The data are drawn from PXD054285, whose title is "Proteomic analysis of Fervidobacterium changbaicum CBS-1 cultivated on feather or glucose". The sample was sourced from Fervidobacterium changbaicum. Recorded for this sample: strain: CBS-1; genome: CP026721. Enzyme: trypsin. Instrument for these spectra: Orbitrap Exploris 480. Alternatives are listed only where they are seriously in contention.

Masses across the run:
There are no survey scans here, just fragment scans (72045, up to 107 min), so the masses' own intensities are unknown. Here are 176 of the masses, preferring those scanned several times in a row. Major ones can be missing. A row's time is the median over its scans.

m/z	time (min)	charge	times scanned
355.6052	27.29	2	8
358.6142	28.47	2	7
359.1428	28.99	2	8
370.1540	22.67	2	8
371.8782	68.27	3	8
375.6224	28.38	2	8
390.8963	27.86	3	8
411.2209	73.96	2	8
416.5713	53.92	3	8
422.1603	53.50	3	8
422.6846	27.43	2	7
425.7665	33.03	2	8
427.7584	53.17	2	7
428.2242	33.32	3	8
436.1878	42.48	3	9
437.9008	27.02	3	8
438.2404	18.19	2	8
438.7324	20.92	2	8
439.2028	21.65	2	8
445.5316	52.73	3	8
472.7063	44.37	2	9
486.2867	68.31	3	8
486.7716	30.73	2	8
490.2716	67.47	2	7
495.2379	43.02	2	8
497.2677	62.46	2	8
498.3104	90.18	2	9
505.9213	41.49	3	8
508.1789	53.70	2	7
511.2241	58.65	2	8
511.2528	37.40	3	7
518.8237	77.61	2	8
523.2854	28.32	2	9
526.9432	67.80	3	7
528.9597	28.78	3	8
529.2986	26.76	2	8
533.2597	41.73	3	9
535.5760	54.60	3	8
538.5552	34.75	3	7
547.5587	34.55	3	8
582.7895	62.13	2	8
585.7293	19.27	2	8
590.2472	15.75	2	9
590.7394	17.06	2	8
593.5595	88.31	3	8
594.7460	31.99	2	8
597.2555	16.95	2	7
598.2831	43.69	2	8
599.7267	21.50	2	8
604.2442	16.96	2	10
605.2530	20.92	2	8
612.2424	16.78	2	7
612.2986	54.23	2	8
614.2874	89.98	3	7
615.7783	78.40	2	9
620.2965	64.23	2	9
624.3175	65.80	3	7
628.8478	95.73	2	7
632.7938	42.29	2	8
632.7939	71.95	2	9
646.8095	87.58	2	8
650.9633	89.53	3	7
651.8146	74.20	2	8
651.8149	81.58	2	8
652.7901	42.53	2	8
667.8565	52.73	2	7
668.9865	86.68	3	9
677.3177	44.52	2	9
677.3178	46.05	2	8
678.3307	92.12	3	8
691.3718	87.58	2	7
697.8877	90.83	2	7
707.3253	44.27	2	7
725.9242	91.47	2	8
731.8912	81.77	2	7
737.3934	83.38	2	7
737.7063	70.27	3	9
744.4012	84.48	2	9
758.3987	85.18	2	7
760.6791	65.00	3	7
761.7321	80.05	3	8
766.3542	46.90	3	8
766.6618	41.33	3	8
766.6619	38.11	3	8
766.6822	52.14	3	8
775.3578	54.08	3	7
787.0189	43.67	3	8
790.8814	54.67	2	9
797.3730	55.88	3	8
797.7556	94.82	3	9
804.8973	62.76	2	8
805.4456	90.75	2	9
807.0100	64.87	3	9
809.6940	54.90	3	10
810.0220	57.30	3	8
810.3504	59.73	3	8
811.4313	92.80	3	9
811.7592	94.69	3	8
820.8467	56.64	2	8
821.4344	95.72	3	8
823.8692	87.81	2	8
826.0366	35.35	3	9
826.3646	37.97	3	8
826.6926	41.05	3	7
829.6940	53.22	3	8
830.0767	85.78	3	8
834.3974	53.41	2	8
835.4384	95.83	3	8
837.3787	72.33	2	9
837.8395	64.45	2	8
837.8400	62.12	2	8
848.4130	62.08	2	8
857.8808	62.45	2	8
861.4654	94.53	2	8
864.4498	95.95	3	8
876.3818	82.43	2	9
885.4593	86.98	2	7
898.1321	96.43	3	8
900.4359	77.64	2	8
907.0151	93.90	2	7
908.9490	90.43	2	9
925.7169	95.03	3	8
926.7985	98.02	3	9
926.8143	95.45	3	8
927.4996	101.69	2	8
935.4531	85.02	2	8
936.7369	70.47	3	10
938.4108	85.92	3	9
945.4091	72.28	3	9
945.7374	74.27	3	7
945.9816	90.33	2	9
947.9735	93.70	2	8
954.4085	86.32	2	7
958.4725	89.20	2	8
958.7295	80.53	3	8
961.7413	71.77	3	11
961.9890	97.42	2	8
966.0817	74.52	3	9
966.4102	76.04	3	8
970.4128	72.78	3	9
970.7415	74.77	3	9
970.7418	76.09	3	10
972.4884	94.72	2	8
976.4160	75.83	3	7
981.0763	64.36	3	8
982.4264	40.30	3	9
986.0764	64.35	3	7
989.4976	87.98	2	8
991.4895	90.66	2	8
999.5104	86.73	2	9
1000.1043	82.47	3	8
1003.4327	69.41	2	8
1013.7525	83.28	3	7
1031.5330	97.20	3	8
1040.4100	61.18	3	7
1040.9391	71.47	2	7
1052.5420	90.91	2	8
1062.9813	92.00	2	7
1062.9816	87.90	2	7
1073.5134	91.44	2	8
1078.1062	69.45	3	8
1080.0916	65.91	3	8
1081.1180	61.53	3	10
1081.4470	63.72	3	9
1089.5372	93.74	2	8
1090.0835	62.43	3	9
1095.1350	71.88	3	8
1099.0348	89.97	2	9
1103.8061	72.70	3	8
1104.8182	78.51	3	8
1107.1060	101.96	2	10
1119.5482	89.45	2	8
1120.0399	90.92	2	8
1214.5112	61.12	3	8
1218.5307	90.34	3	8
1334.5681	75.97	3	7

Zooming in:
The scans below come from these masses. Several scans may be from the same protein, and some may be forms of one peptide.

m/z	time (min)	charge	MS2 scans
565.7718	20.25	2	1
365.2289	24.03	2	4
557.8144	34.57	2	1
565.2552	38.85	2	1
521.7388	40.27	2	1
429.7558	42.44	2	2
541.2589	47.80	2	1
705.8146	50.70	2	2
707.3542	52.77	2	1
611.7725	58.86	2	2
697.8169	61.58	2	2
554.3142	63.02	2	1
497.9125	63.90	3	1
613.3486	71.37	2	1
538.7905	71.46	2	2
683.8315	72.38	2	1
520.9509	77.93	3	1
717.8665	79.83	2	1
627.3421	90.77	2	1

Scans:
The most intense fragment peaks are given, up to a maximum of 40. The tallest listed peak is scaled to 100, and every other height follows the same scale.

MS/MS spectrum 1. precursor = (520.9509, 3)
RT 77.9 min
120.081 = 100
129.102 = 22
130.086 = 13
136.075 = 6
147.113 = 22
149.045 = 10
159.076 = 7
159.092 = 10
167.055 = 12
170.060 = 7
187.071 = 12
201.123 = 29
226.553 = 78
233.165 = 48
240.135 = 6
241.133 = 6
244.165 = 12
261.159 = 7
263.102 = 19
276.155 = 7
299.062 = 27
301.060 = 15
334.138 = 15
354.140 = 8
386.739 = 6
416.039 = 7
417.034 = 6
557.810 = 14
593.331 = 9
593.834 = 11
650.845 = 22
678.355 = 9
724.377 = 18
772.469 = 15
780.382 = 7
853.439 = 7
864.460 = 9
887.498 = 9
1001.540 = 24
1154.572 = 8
Ions assigned: 147.113 -> y1 +K; 276.155 -> y2 +E; 772.469 -> y6; 386.739 -> y6^2+; 887.498 -> y7 +D; 1001.540 -> y8 +N; 557.810 -> y9^2+ +L; 593.331 -> y10^2+ +A; 650.845 -> y11^2+ +D; 724.377 -> y12^2+ +F; 261.159 -> b2 +IF; 129.102 -> y1-18; 130.086 -> y1-17; 233.165 -> a2; 159.076 -> int DA-28; 187.071 -> int DA; 263.102 -> int FD; 334.138 -> int FDA; 120.081 -> imm. F; 593.834 -> y10^2+ M+1
Top candidate: IFDALNDIRNLEK, 99%

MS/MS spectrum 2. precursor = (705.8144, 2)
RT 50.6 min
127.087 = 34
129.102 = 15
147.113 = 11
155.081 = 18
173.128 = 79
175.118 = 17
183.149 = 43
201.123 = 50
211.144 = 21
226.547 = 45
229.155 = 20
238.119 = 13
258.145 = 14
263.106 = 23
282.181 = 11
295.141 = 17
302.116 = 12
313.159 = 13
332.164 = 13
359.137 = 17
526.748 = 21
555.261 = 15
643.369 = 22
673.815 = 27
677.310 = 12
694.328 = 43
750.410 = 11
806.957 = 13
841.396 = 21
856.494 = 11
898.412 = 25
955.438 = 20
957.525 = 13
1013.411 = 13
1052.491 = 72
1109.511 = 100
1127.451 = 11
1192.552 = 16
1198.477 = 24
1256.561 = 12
Ions assigned: 175.118 -> y1 +R; 694.328 -> y8; 841.396 -> y9 +F; 898.412 -> y10 +G; 955.438 -> y11 +G; 1052.491 -> y12 +P; 526.748 -> y12^2+; 1109.511 -> y13 +G; 555.261 -> y13^2+; 1256.561 -> y14 +M(+15.99); 677.310 -> y15^2+ +P; 155.081 -> b2 +GP; 302.116 -> b3 +M(+15.99); 359.137 -> b4 +G; 1192.552 -> y14-64; 238.119 -> b3-64; 295.141 -> b4-64; 127.087 -> a2; 673.815 -> precursor-64^2+
Top candidate: GPM(+15.99)GPGGFGGFGGSGR, 99%

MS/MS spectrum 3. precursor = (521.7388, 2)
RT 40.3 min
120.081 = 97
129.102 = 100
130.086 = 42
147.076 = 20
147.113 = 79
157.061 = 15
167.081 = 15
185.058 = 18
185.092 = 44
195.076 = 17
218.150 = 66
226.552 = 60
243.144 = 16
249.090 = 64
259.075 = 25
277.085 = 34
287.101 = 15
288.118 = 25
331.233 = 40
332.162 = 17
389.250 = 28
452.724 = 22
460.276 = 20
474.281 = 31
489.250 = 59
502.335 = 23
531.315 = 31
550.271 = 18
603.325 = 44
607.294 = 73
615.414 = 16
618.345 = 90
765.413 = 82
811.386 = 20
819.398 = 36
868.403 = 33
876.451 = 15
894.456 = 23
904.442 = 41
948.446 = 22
Ions assigned: 550.271 -> y6; 607.294 -> y7 +G; 811.386 -> y9 +GF; 868.403 -> y10 +G; 157.061 -> b2-18; 147.076 -> a2; 120.081 -> imm. F
Top candidate: SSGGFGGFGGGR, 90%
Likely co-fragmented peptide: M(+15.99)EFSAELAK (2+), giving 147.113 -> y1; 218.150 -> y2; 277.085 -> b2; 331.233 -> y3; 460.276 -> y4; 531.315 -> y5; 618.345 -> y6; 765.413 -> y7; 894.456 -> y8

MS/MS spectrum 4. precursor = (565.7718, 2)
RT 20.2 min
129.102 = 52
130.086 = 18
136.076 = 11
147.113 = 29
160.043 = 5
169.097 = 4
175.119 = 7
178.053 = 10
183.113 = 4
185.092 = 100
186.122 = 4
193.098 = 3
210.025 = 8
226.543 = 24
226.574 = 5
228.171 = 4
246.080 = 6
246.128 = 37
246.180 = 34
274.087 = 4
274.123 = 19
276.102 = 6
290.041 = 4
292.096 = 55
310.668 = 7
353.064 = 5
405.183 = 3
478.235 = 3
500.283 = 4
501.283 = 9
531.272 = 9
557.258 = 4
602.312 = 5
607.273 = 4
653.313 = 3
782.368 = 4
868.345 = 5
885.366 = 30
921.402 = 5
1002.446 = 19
Ions assigned: 147.113 -> y1 +K; 246.180 -> y2 +V; 653.313 -> y5 +EYD; 782.368 -> y6 +E; 1002.446 -> y8 +GY; 186.122 -> b2 +KG; 478.235 -> b4 +YE; 607.273 -> b5 +E; 885.366 -> b7 +YD; 129.102 -> y1-18; 130.086 -> y1-17; 228.171 -> y2-18; 169.097 -> b2-17; 868.345 -> b7-17; 557.258 -> precursor-17^2+; 136.076 -> imm. Y
Top candidate: KGYEEYDVK, 99%

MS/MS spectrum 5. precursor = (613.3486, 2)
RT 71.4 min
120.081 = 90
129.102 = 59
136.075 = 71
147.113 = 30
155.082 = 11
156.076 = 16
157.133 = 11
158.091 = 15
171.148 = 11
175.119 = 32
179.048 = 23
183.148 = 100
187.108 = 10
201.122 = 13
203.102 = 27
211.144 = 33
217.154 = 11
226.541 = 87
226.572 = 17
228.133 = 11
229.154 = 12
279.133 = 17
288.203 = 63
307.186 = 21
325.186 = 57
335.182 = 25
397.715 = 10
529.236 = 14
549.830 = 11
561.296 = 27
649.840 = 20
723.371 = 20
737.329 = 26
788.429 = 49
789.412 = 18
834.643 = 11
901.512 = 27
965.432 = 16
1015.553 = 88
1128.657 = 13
Ions assigned: 175.119 -> y1 +R; 288.203 -> y2 +L; 561.296 -> y5 +SAD; 788.429 -> y7 +NI; 901.512 -> y8 +I; 1015.553 -> y9 +N; 211.144 -> b2 +PI; 325.186 -> b3 +N; 158.091 -> y1-17; 183.148 -> a2; 201.122 -> int IS; 228.133 -> int IN
Top candidate: PININISADLR, 99%

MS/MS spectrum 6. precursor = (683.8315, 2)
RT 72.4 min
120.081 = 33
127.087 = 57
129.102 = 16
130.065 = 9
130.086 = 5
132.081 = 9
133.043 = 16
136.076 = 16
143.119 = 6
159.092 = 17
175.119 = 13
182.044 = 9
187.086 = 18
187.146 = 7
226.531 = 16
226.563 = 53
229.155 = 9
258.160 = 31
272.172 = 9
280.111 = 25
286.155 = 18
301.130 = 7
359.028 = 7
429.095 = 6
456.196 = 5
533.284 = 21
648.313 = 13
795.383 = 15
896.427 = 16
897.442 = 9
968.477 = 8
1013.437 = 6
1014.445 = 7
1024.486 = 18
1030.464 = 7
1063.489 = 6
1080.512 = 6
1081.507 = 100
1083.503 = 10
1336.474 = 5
Ions assigned: 175.119 -> y1 +R; 533.284 -> y4 +VC(+57.02)V; 648.313 -> y5 +D; 795.383 -> y6 +F; 896.427 -> y7 +T; 1024.486 -> y9 +GA; 1081.507 -> y10 +G; 286.155 -> b2 +VW; 1063.489 -> y10-18; 258.160 -> a2; 301.130 -> int WGG; 120.081 -> imm. F; 133.043 -> imm. C(cam); 159.092 -> imm. W
Top candidate: VWGGATFDVC(+57.02)VR, 99%

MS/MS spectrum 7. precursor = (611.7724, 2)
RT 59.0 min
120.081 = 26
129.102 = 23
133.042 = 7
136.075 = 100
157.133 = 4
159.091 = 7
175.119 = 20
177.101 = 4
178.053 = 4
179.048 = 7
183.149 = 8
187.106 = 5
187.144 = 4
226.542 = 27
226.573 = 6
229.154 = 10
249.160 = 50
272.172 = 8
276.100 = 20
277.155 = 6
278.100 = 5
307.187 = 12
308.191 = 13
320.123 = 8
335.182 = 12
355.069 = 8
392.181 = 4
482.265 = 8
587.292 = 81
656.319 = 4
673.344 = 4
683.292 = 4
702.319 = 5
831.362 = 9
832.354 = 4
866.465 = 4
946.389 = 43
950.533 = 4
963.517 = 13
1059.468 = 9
Ions assigned: 175.119 -> y1 +R; 587.292 -> y4 +PWE; 702.319 -> y5 +D; 831.362 -> y6 +E; 946.389 -> y7 +D; 1059.468 -> y8 +L; 277.155 -> b2 +YL; 392.181 -> b3 +D; 249.160 -> a2; 136.075 -> imm. Y; 159.091 -> imm. W
Top candidate: YLDEDPWER, 99%

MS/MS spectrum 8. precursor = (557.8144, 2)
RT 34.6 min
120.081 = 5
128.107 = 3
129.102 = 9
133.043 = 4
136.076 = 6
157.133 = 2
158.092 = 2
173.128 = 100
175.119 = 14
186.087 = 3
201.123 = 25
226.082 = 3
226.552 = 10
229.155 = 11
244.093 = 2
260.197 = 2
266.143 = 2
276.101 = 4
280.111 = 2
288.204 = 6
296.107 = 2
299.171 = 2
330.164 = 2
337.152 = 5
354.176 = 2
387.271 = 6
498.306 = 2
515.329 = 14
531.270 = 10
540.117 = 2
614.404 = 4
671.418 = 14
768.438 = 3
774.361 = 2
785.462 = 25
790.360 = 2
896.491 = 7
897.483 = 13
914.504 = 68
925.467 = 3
Ions assigned: 175.119 -> y1 +R; 288.204 -> y2 +I; 387.271 -> y3 +V; 515.329 -> y4 +Q; 614.404 -> y5 +V; 671.418 -> y6 +G; 785.462 -> y7 +N; 914.504 -> y8 +E; 201.123 -> b2 +TV; 330.164 -> b3 +E; 158.092 -> y1-17; 498.306 -> y4-17; 768.438 -> y7-17; 896.491 -> y8-18; 897.483 -> y8-17; 173.128 -> a2; 226.082 -> int EN-18; 244.093 -> int EN
Top candidate: TVENGVQVIR, 99%

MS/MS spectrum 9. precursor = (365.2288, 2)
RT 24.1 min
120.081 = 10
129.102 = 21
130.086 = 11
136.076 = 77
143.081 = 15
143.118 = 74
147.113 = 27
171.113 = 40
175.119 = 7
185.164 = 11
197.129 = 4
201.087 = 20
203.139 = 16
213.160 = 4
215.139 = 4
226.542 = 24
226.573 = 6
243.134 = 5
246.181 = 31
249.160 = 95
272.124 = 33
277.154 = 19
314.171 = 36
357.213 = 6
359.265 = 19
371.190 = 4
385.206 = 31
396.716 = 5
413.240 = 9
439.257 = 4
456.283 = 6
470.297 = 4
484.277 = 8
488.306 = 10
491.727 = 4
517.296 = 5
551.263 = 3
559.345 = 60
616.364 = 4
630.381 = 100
Ions assigned: 147.113 -> y1 +K; 246.181 -> y2 +V; 359.265 -> y3 +L; 488.306 -> y4 +E; 559.345 -> y5 +A; 630.381 -> y6 +A; 171.113 -> b2 +VA; 371.190 -> b4 +AE; 484.277 -> b5 +L; 129.102 -> y1-18; 130.086 -> y1-17; 470.297 -> y4-18; 143.118 -> a2; 456.283 -> a5; 143.081 -> int AA; 185.164 -> int LV-28; 201.087 -> int AE; 213.160 -> int LV; 215.139 -> int EL-28; 243.134 -> int EL; 272.124 -> int AAE; 314.171 -> int AEL; 385.206 -> int AAEL; 413.240 -> int AELV
Top candidate: VAAELVK, 99%

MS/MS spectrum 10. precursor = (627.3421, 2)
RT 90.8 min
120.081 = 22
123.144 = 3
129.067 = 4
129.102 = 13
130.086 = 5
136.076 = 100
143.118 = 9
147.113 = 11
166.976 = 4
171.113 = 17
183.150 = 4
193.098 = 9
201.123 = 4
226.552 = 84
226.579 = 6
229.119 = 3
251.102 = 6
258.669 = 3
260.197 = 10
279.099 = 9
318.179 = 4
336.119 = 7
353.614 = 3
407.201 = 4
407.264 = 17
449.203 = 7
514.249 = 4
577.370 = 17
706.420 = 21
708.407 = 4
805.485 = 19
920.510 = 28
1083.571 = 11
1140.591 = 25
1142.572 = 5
Ions assigned: 147.113 -> y1 +K; 260.197 -> y2 +L; 407.264 -> y3 +F; 577.370 -> y5 +GL; 805.485 -> y7 +VE; 920.510 -> y8 +N(+0.98); 1083.571 -> y9 +Y; 1140.591 -> y10 +G; 171.113 -> b2 +LG; 449.203 -> b4 +YN(+0.98); 129.102 -> y1-18; 130.086 -> y1-17; 143.118 -> a2; 201.123 -> int VE-28; 229.119 -> int VE; 251.102 -> int YN(+0.98)-28; 279.099 -> int YN(+0.98); 318.179 -> int GLF; 336.119 -> int GYN(+0.98); 120.081 -> imm. F; 136.076 -> imm. Y
Top candidate: LGYN(+0.98)VEGLFLK, 99%

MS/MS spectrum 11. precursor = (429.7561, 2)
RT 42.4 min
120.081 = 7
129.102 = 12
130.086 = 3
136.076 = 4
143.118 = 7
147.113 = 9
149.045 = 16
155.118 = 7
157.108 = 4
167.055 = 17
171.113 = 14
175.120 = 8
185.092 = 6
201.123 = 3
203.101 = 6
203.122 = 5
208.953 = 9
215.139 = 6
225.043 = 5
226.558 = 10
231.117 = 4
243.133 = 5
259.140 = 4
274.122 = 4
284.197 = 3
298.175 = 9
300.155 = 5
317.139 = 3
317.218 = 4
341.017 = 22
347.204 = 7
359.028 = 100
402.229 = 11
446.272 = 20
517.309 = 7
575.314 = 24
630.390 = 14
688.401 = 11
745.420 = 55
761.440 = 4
Ions assigned: 175.120 -> y1 +R; 347.204 -> y3 +AT; 446.272 -> y4 +V; 575.314 -> y5 +E; 688.401 -> y6 +L; 745.420 -> y7 +G; 171.113 -> b2 +IG; 284.197 -> b3 +L; 157.108 -> y1-18; 259.140 -> y2-17; 143.118 -> a2; 300.155 -> int GLE
Top candidate: IGLEVATR, 98%

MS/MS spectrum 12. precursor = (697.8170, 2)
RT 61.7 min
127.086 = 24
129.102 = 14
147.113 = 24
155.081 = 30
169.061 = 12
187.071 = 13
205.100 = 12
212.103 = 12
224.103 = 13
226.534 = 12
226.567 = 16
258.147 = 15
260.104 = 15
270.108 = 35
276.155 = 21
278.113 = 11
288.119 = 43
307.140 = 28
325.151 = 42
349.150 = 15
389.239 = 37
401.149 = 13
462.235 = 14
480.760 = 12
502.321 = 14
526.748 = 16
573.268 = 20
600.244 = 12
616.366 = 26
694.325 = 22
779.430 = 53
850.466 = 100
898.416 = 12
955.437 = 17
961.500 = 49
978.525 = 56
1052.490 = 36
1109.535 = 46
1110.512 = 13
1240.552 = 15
Relative to scan 2, the neutral mass is about 15.99 Da lighter. The peaks in common include that scan's b2, y8, y10, y11, y12 and y12^2+. Moved by the same mass: that scan's y14 to 1240.552.
Ions assigned: 694.325 -> y8; 898.416 -> y10 +GF; 955.437 -> y11 +G; 1052.490 -> y12 +P; 526.748 -> y12^2+; 1240.552 -> y14 +MG; 155.081 -> b2 +GP; 127.086 -> a2
Top candidate: GPMGPGGFGGFGGSGR, 90%

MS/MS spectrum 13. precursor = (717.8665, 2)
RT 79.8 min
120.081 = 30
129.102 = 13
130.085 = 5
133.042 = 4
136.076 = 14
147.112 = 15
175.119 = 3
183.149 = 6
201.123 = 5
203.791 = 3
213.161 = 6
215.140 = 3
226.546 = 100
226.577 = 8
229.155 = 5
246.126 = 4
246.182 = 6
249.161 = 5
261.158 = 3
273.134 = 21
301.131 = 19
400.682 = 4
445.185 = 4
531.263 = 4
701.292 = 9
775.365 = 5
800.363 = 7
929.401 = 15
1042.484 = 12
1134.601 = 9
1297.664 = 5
Ions assigned: 147.112 -> y1 +K; 246.182 -> y2 +V; 1134.601 -> y10; 1297.664 -> y11 +Y; 301.131 -> b2 +HY; 701.292 -> b6; 800.363 -> b7 +V; 400.682 -> b7^2+; 929.401 -> b8 +E; 1042.484 -> b9 +L; 129.102 -> y1-18; 130.085 -> y1-17; 229.155 -> y2-17; 273.134 -> a2; 261.158 -> int LF; 120.081 -> imm. F; 136.076 -> imm. Y
Top candidate: HYADDVVELFVK, 99%

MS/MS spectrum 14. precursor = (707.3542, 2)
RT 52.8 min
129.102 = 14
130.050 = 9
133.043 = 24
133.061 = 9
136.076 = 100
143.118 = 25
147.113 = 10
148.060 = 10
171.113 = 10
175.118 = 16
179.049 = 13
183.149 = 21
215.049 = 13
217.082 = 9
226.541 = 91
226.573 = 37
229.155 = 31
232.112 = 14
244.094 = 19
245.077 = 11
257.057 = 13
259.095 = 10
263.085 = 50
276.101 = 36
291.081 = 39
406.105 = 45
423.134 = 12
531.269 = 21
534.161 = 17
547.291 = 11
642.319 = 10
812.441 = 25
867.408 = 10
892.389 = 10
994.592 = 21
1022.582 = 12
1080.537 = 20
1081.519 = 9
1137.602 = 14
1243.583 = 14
Ions assigned: 148.060 -> y1 +E; 867.408 -> y8; 1080.537 -> y10 +GR; 1243.583 -> y11 +Y; 171.113 -> b2 +GL; 547.291 -> b5 +YGR; 812.441 -> b8 +PPA; 1022.582 -> b10 +PI; 1137.602 -> b11 +D; 130.050 -> y1-18; 259.095 -> y2-18; 143.118 -> a2; 136.076 -> imm. Y
Top candidate: GLYGRPPAPIDEE, 99%

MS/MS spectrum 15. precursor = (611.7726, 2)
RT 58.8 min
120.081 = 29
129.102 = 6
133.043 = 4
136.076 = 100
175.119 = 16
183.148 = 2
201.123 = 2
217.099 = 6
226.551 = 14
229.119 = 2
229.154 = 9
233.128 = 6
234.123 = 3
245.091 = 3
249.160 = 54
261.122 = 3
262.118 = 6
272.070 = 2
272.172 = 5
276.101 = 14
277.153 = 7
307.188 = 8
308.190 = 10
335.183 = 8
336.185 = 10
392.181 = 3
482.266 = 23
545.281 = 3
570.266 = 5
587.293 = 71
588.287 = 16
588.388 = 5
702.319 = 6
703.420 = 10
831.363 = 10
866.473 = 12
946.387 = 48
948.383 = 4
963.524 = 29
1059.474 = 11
The same precursor as scan 7 and at about the same time. Shared peaks include that scan's b2, b3, y1, y4, y5, y6, y7 and y8.
Ions assigned: 175.119 -> y1 +R; 587.293 -> y4 +PWE; 702.319 -> y5 +D; 831.363 -> y6 +E; 946.387 -> y7 +D; 1059.474 -> y8 +L; 277.153 -> b2 +YL; 392.181 -> b3 +D; 570.266 -> y4-17; 249.160 -> a2; 201.123 -> int LD-28; 229.119 -> int LD; 136.076 -> imm. Y
Top candidate: YLDEDPWER, 99%

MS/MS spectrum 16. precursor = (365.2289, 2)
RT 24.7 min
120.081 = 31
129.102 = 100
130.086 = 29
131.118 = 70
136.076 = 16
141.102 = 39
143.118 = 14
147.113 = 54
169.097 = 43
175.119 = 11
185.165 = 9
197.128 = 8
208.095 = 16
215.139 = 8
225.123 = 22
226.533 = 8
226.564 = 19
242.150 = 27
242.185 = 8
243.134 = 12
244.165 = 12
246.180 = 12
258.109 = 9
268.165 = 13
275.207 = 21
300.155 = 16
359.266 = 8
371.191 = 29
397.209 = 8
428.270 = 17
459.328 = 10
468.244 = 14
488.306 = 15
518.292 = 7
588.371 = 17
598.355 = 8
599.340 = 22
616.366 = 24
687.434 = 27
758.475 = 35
The same precursor as scan 9. Recurring here: scan 9's b4, y1, y2, y3 and y4.
Ions assigned: 147.113 -> y1 +K; 246.180 -> y2 +V; 359.266 -> y3 +L; 488.306 -> y4 +E; 242.150 -> b3 +VAA; 371.191 -> b4 +E; 129.102 -> y1-18; 130.086 -> y1-17; 143.118 -> a2
Top candidate: VAAELVK, 60%; alternatively IAGIEVK, 30%; alternatively another sequence or form, 10%
The evidence is split between these peptides.

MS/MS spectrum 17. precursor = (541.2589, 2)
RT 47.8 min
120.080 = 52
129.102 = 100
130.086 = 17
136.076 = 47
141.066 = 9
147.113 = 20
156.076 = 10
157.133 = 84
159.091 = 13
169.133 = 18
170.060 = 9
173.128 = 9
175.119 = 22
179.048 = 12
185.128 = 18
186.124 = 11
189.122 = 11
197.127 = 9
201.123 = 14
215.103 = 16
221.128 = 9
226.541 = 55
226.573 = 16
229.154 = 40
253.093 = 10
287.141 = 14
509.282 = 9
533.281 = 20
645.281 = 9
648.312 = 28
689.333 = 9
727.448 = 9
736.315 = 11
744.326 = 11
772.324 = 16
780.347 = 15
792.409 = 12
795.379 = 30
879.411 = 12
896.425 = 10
Relative to scan 6, the neutral mass is about 285.15 Da lighter. Recurring here: scan 6's y1, y4, y6 and y7.
Ions assigned: 175.119 -> y1 +R; 533.281 -> y4 +VC(+57.02)V; 795.379 -> y6 +FD; 896.425 -> y7 +T; 879.411 -> y7-17; 120.080 -> imm. F
Top candidate: GGATFDVC(+57.02)VR, 95%

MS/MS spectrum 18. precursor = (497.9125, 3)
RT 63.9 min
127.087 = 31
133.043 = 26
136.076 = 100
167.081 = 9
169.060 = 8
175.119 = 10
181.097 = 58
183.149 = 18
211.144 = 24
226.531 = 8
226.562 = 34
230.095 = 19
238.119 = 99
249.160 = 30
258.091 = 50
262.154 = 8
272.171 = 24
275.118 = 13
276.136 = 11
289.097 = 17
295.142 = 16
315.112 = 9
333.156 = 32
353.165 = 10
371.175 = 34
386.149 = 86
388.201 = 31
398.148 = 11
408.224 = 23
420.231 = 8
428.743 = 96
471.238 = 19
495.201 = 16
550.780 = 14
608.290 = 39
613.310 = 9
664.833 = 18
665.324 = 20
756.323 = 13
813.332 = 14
Ions assigned: 175.119 -> y1 +R; 428.743 -> y6^2+; 550.780 -> y8^2+ +ED; 608.290 -> y9^2+ +D; 664.833 -> y10^2+ +L; 420.231 -> y6-17^2+; 249.160 -> a2; 136.076 -> imm. Y
Top candidate: YLDEDPWERLR, 99%

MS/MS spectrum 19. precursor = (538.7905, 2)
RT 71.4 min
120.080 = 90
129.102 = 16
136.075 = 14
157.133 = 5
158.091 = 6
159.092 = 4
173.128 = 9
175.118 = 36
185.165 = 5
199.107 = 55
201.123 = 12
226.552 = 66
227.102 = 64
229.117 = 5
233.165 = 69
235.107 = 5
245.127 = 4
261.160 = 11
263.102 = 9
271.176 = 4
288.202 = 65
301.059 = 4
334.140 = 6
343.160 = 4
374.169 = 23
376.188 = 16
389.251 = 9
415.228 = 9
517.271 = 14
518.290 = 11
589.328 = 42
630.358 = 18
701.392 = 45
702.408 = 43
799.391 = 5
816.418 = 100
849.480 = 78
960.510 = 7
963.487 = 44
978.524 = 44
Against scan 1, the neutral mass is about 484.26 Da lighter. Shared peaks include that scan's b2. Shifted by that mass: scan 1's y6 to 288.202 (y2 here), y8 to 517.271 (y4 here).
Ions assigned: 175.118 -> y1 +R; 288.202 -> y2 +I; 517.271 -> y4 +ND; 630.358 -> y5 +L; 701.392 -> y6 +A; 816.418 -> y7 +D; 963.487 -> y8 +F; 261.160 -> b2 +IF; 376.188 -> b3 +D; 158.091 -> y1-17; 271.176 -> y2-17; 799.391 -> y7-17; 233.165 -> a2; 201.123 -> int DI-28; 229.117 -> int DI; 235.107 -> int FD-28; 263.102 -> int FD; 334.140 -> int FDA; 343.160 -> int LND; 120.080 -> imm. F
Top candidate: IFDALNDIR, 99%

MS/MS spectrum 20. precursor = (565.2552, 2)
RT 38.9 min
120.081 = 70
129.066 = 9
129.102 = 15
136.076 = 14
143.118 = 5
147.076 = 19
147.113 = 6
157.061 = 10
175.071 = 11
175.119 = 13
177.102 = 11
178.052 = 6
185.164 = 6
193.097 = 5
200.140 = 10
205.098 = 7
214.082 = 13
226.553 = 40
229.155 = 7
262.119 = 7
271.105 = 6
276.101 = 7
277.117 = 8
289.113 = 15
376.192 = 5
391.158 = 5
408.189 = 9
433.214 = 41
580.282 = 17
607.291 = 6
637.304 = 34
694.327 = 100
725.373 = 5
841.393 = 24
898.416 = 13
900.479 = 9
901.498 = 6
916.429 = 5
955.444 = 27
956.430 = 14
Against scan 3, the neutral mass is about 87.03 Da heavier. Moved by the same mass: that scan's y6 to 637.304 (y7 here), y7 to 694.327 (y8 here), y9 to 898.416 (y10 here), y10 to 955.444 (y11 here).
Ions assigned: 376.192 -> y4; 433.214 -> y5 +G; 580.282 -> y6 +F; 637.304 -> y7 +G; 694.327 -> y8 +G; 841.393 -> y9 +F; 898.416 -> y10 +G; 955.444 -> y11 +G; 175.071 -> b2 +SS; 289.113 -> b4 +GG; 157.061 -> b2-18; 214.082 -> b3-18; 271.105 -> b4-18; 147.076 -> a2; 177.102 -> int GF-28; 205.098 -> int GF; 262.119 -> int GGF; 120.081 -> imm. F
Top candidate: SSGGFGGFGGGRS, 99%

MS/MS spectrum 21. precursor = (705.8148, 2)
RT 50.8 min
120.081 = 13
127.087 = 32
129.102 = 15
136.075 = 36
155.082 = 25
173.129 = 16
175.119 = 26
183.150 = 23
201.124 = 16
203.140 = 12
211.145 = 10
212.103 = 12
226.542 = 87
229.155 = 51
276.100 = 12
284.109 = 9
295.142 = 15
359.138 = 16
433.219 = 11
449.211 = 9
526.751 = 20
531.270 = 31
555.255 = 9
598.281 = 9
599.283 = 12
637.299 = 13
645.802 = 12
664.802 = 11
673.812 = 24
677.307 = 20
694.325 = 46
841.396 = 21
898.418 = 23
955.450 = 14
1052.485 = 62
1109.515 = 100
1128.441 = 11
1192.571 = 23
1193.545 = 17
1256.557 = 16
The same precursor as scan 2 and at about the same time. The peaks in common include scan 2's y10, y11, y12, y12^2+, y13, y13^2+, y14 and y15^2+.
Ions assigned: 175.119 -> y1 +R; 433.219 -> y5; 637.299 -> y7 +GF; 694.325 -> y8 +G; 841.396 -> y9 +F; 898.418 -> y10 +G; 955.450 -> y11 +G; 1052.485 -> y12 +P; 526.751 -> y12^2+; 1109.515 -> y13 +G; 555.255 -> y13^2+; 1256.557 -> y14 +M(+15.99); 677.307 -> y15^2+ +P; 155.082 -> b2 +GP; 359.138 -> b4 +M(+15.99)G; 284.109 -> b3-18; 295.142 -> b4-64; 127.087 -> a2; 673.812 -> precursor-64^2+; 212.103 -> int GPG; 120.081 -> imm. F
Top candidate: GPM(+15.99)GPGGFGGFGGSGR, 99%

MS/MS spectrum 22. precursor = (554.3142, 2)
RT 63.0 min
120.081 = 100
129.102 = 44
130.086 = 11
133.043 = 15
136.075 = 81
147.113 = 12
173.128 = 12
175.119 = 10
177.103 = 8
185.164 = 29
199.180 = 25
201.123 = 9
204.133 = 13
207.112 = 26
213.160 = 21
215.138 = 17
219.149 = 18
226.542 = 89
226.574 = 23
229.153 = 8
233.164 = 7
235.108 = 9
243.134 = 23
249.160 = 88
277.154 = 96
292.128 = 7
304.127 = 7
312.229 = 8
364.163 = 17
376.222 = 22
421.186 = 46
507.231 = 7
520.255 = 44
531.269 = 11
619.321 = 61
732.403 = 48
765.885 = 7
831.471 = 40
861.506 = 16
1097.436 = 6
Ions assigned: 147.113 -> y1 +K; 204.133 -> y2 +G; 364.163 -> y3 +C(+57.02); 421.186 -> y4 +G; 520.255 -> y5 +V; 619.321 -> y6 +V; 732.403 -> y7 +I; 831.471 -> y8 +V; 277.154 -> b2 +LY; 376.222 -> b3 +V; 129.102 -> y1-18; 130.086 -> y1-17; 249.160 -> a2; 185.164 -> int VI-28; 213.160 -> int VI; 312.229 -> int VIV; 133.043 -> imm. C(cam); 136.075 -> imm. Y
Top candidate: LYVIVVGC(+57.02)GK, 99%

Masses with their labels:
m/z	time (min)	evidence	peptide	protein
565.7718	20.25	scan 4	KGYEEYDVK	Oxaloacetate decarboxylase (A0ABX5QV01)
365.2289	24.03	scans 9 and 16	VAAELVK	Oxaloacetate decarboxylase (A0ABX5QV01)
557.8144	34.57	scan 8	TVENGVQVIR	Oxaloacetate decarboxylase (A0ABX5QV01)
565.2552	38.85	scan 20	SSGGFGGFGGGRS	Methanol dehydrogenase (A0ABX5QT77)
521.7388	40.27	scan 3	SSGGFGGFGGGR	Methanol dehydrogenase (A0ABX5QT77)
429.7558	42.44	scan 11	IGLEVATR	TrkA family potassium uptake protein (A0ABX5QT16)
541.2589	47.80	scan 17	GGATFDVC(+57.02)VR	Oxaloacetate decarboxylase (A0ABX5QV01)
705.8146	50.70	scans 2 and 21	GPM(+15.99)GPGGFGGFGGSGR	Methanol dehydrogenase (A0ABX5QT77)
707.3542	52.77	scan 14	GLYGRPPAPIDEE	Oxaloacetate decarboxylase (A0ABX5QV01)
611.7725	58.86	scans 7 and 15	YLDEDPWER	Oxaloacetate decarboxylase (A0ABX5QV01)
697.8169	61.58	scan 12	GPMGPGGFGGFGGSGR	Methanol dehydrogenase (A0ABX5QT77)
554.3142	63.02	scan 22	LYVIVVGC(+57.02)GK	TrkA family potassium uptake protein (A0ABX5QT16)
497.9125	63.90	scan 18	YLDEDPWERLR	Oxaloacetate decarboxylase (A0ABX5QV01)
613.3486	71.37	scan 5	PININISADLR	TrkA family potassium uptake protein (A0ABX5QT16)
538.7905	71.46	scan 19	IFDALNDIR	Oxaloacetate decarboxylase (A0ABX5QV01)
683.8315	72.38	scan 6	VWGGATFDVC(+57.02)VR	Oxaloacetate decarboxylase (A0ABX5QV01)
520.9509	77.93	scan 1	IFDALNDIRNLEK	Oxaloacetate decarboxylase (A0ABX5QV01)
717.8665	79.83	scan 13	HYADDVVELFVK	Oxaloacetate decarboxylase (A0ABX5QV01)
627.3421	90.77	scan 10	LGYN(+0.98)VEGLFLK	-

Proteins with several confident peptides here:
- Scans 1, 4, 6, 7, 8, 9, 13, 14, 15, 17, 18 and 19: 11 peptides of Oxaloacetate decarboxylase (CBS1_07775, A0ABX5QV01). These scans cover residues 41-63, 88-99, 101-123, 180-186, 271-279 and 367-379 of its 458 residues. Scan 16 may belong here too.
- Scans 2, 3, 12, 20 and 21: 3 peptides of Methanol dehydrogenase (CBS1_06820, A0ABX5QT77). These scans cover residues 213-241 of its 250 residues.
- Scans 5, 11 and 22: 3 peptides of TrkA family potassium uptake protein (CBS1_07325, A0ABX5QT16). These scans cover residues 5-33 of its 134 residues.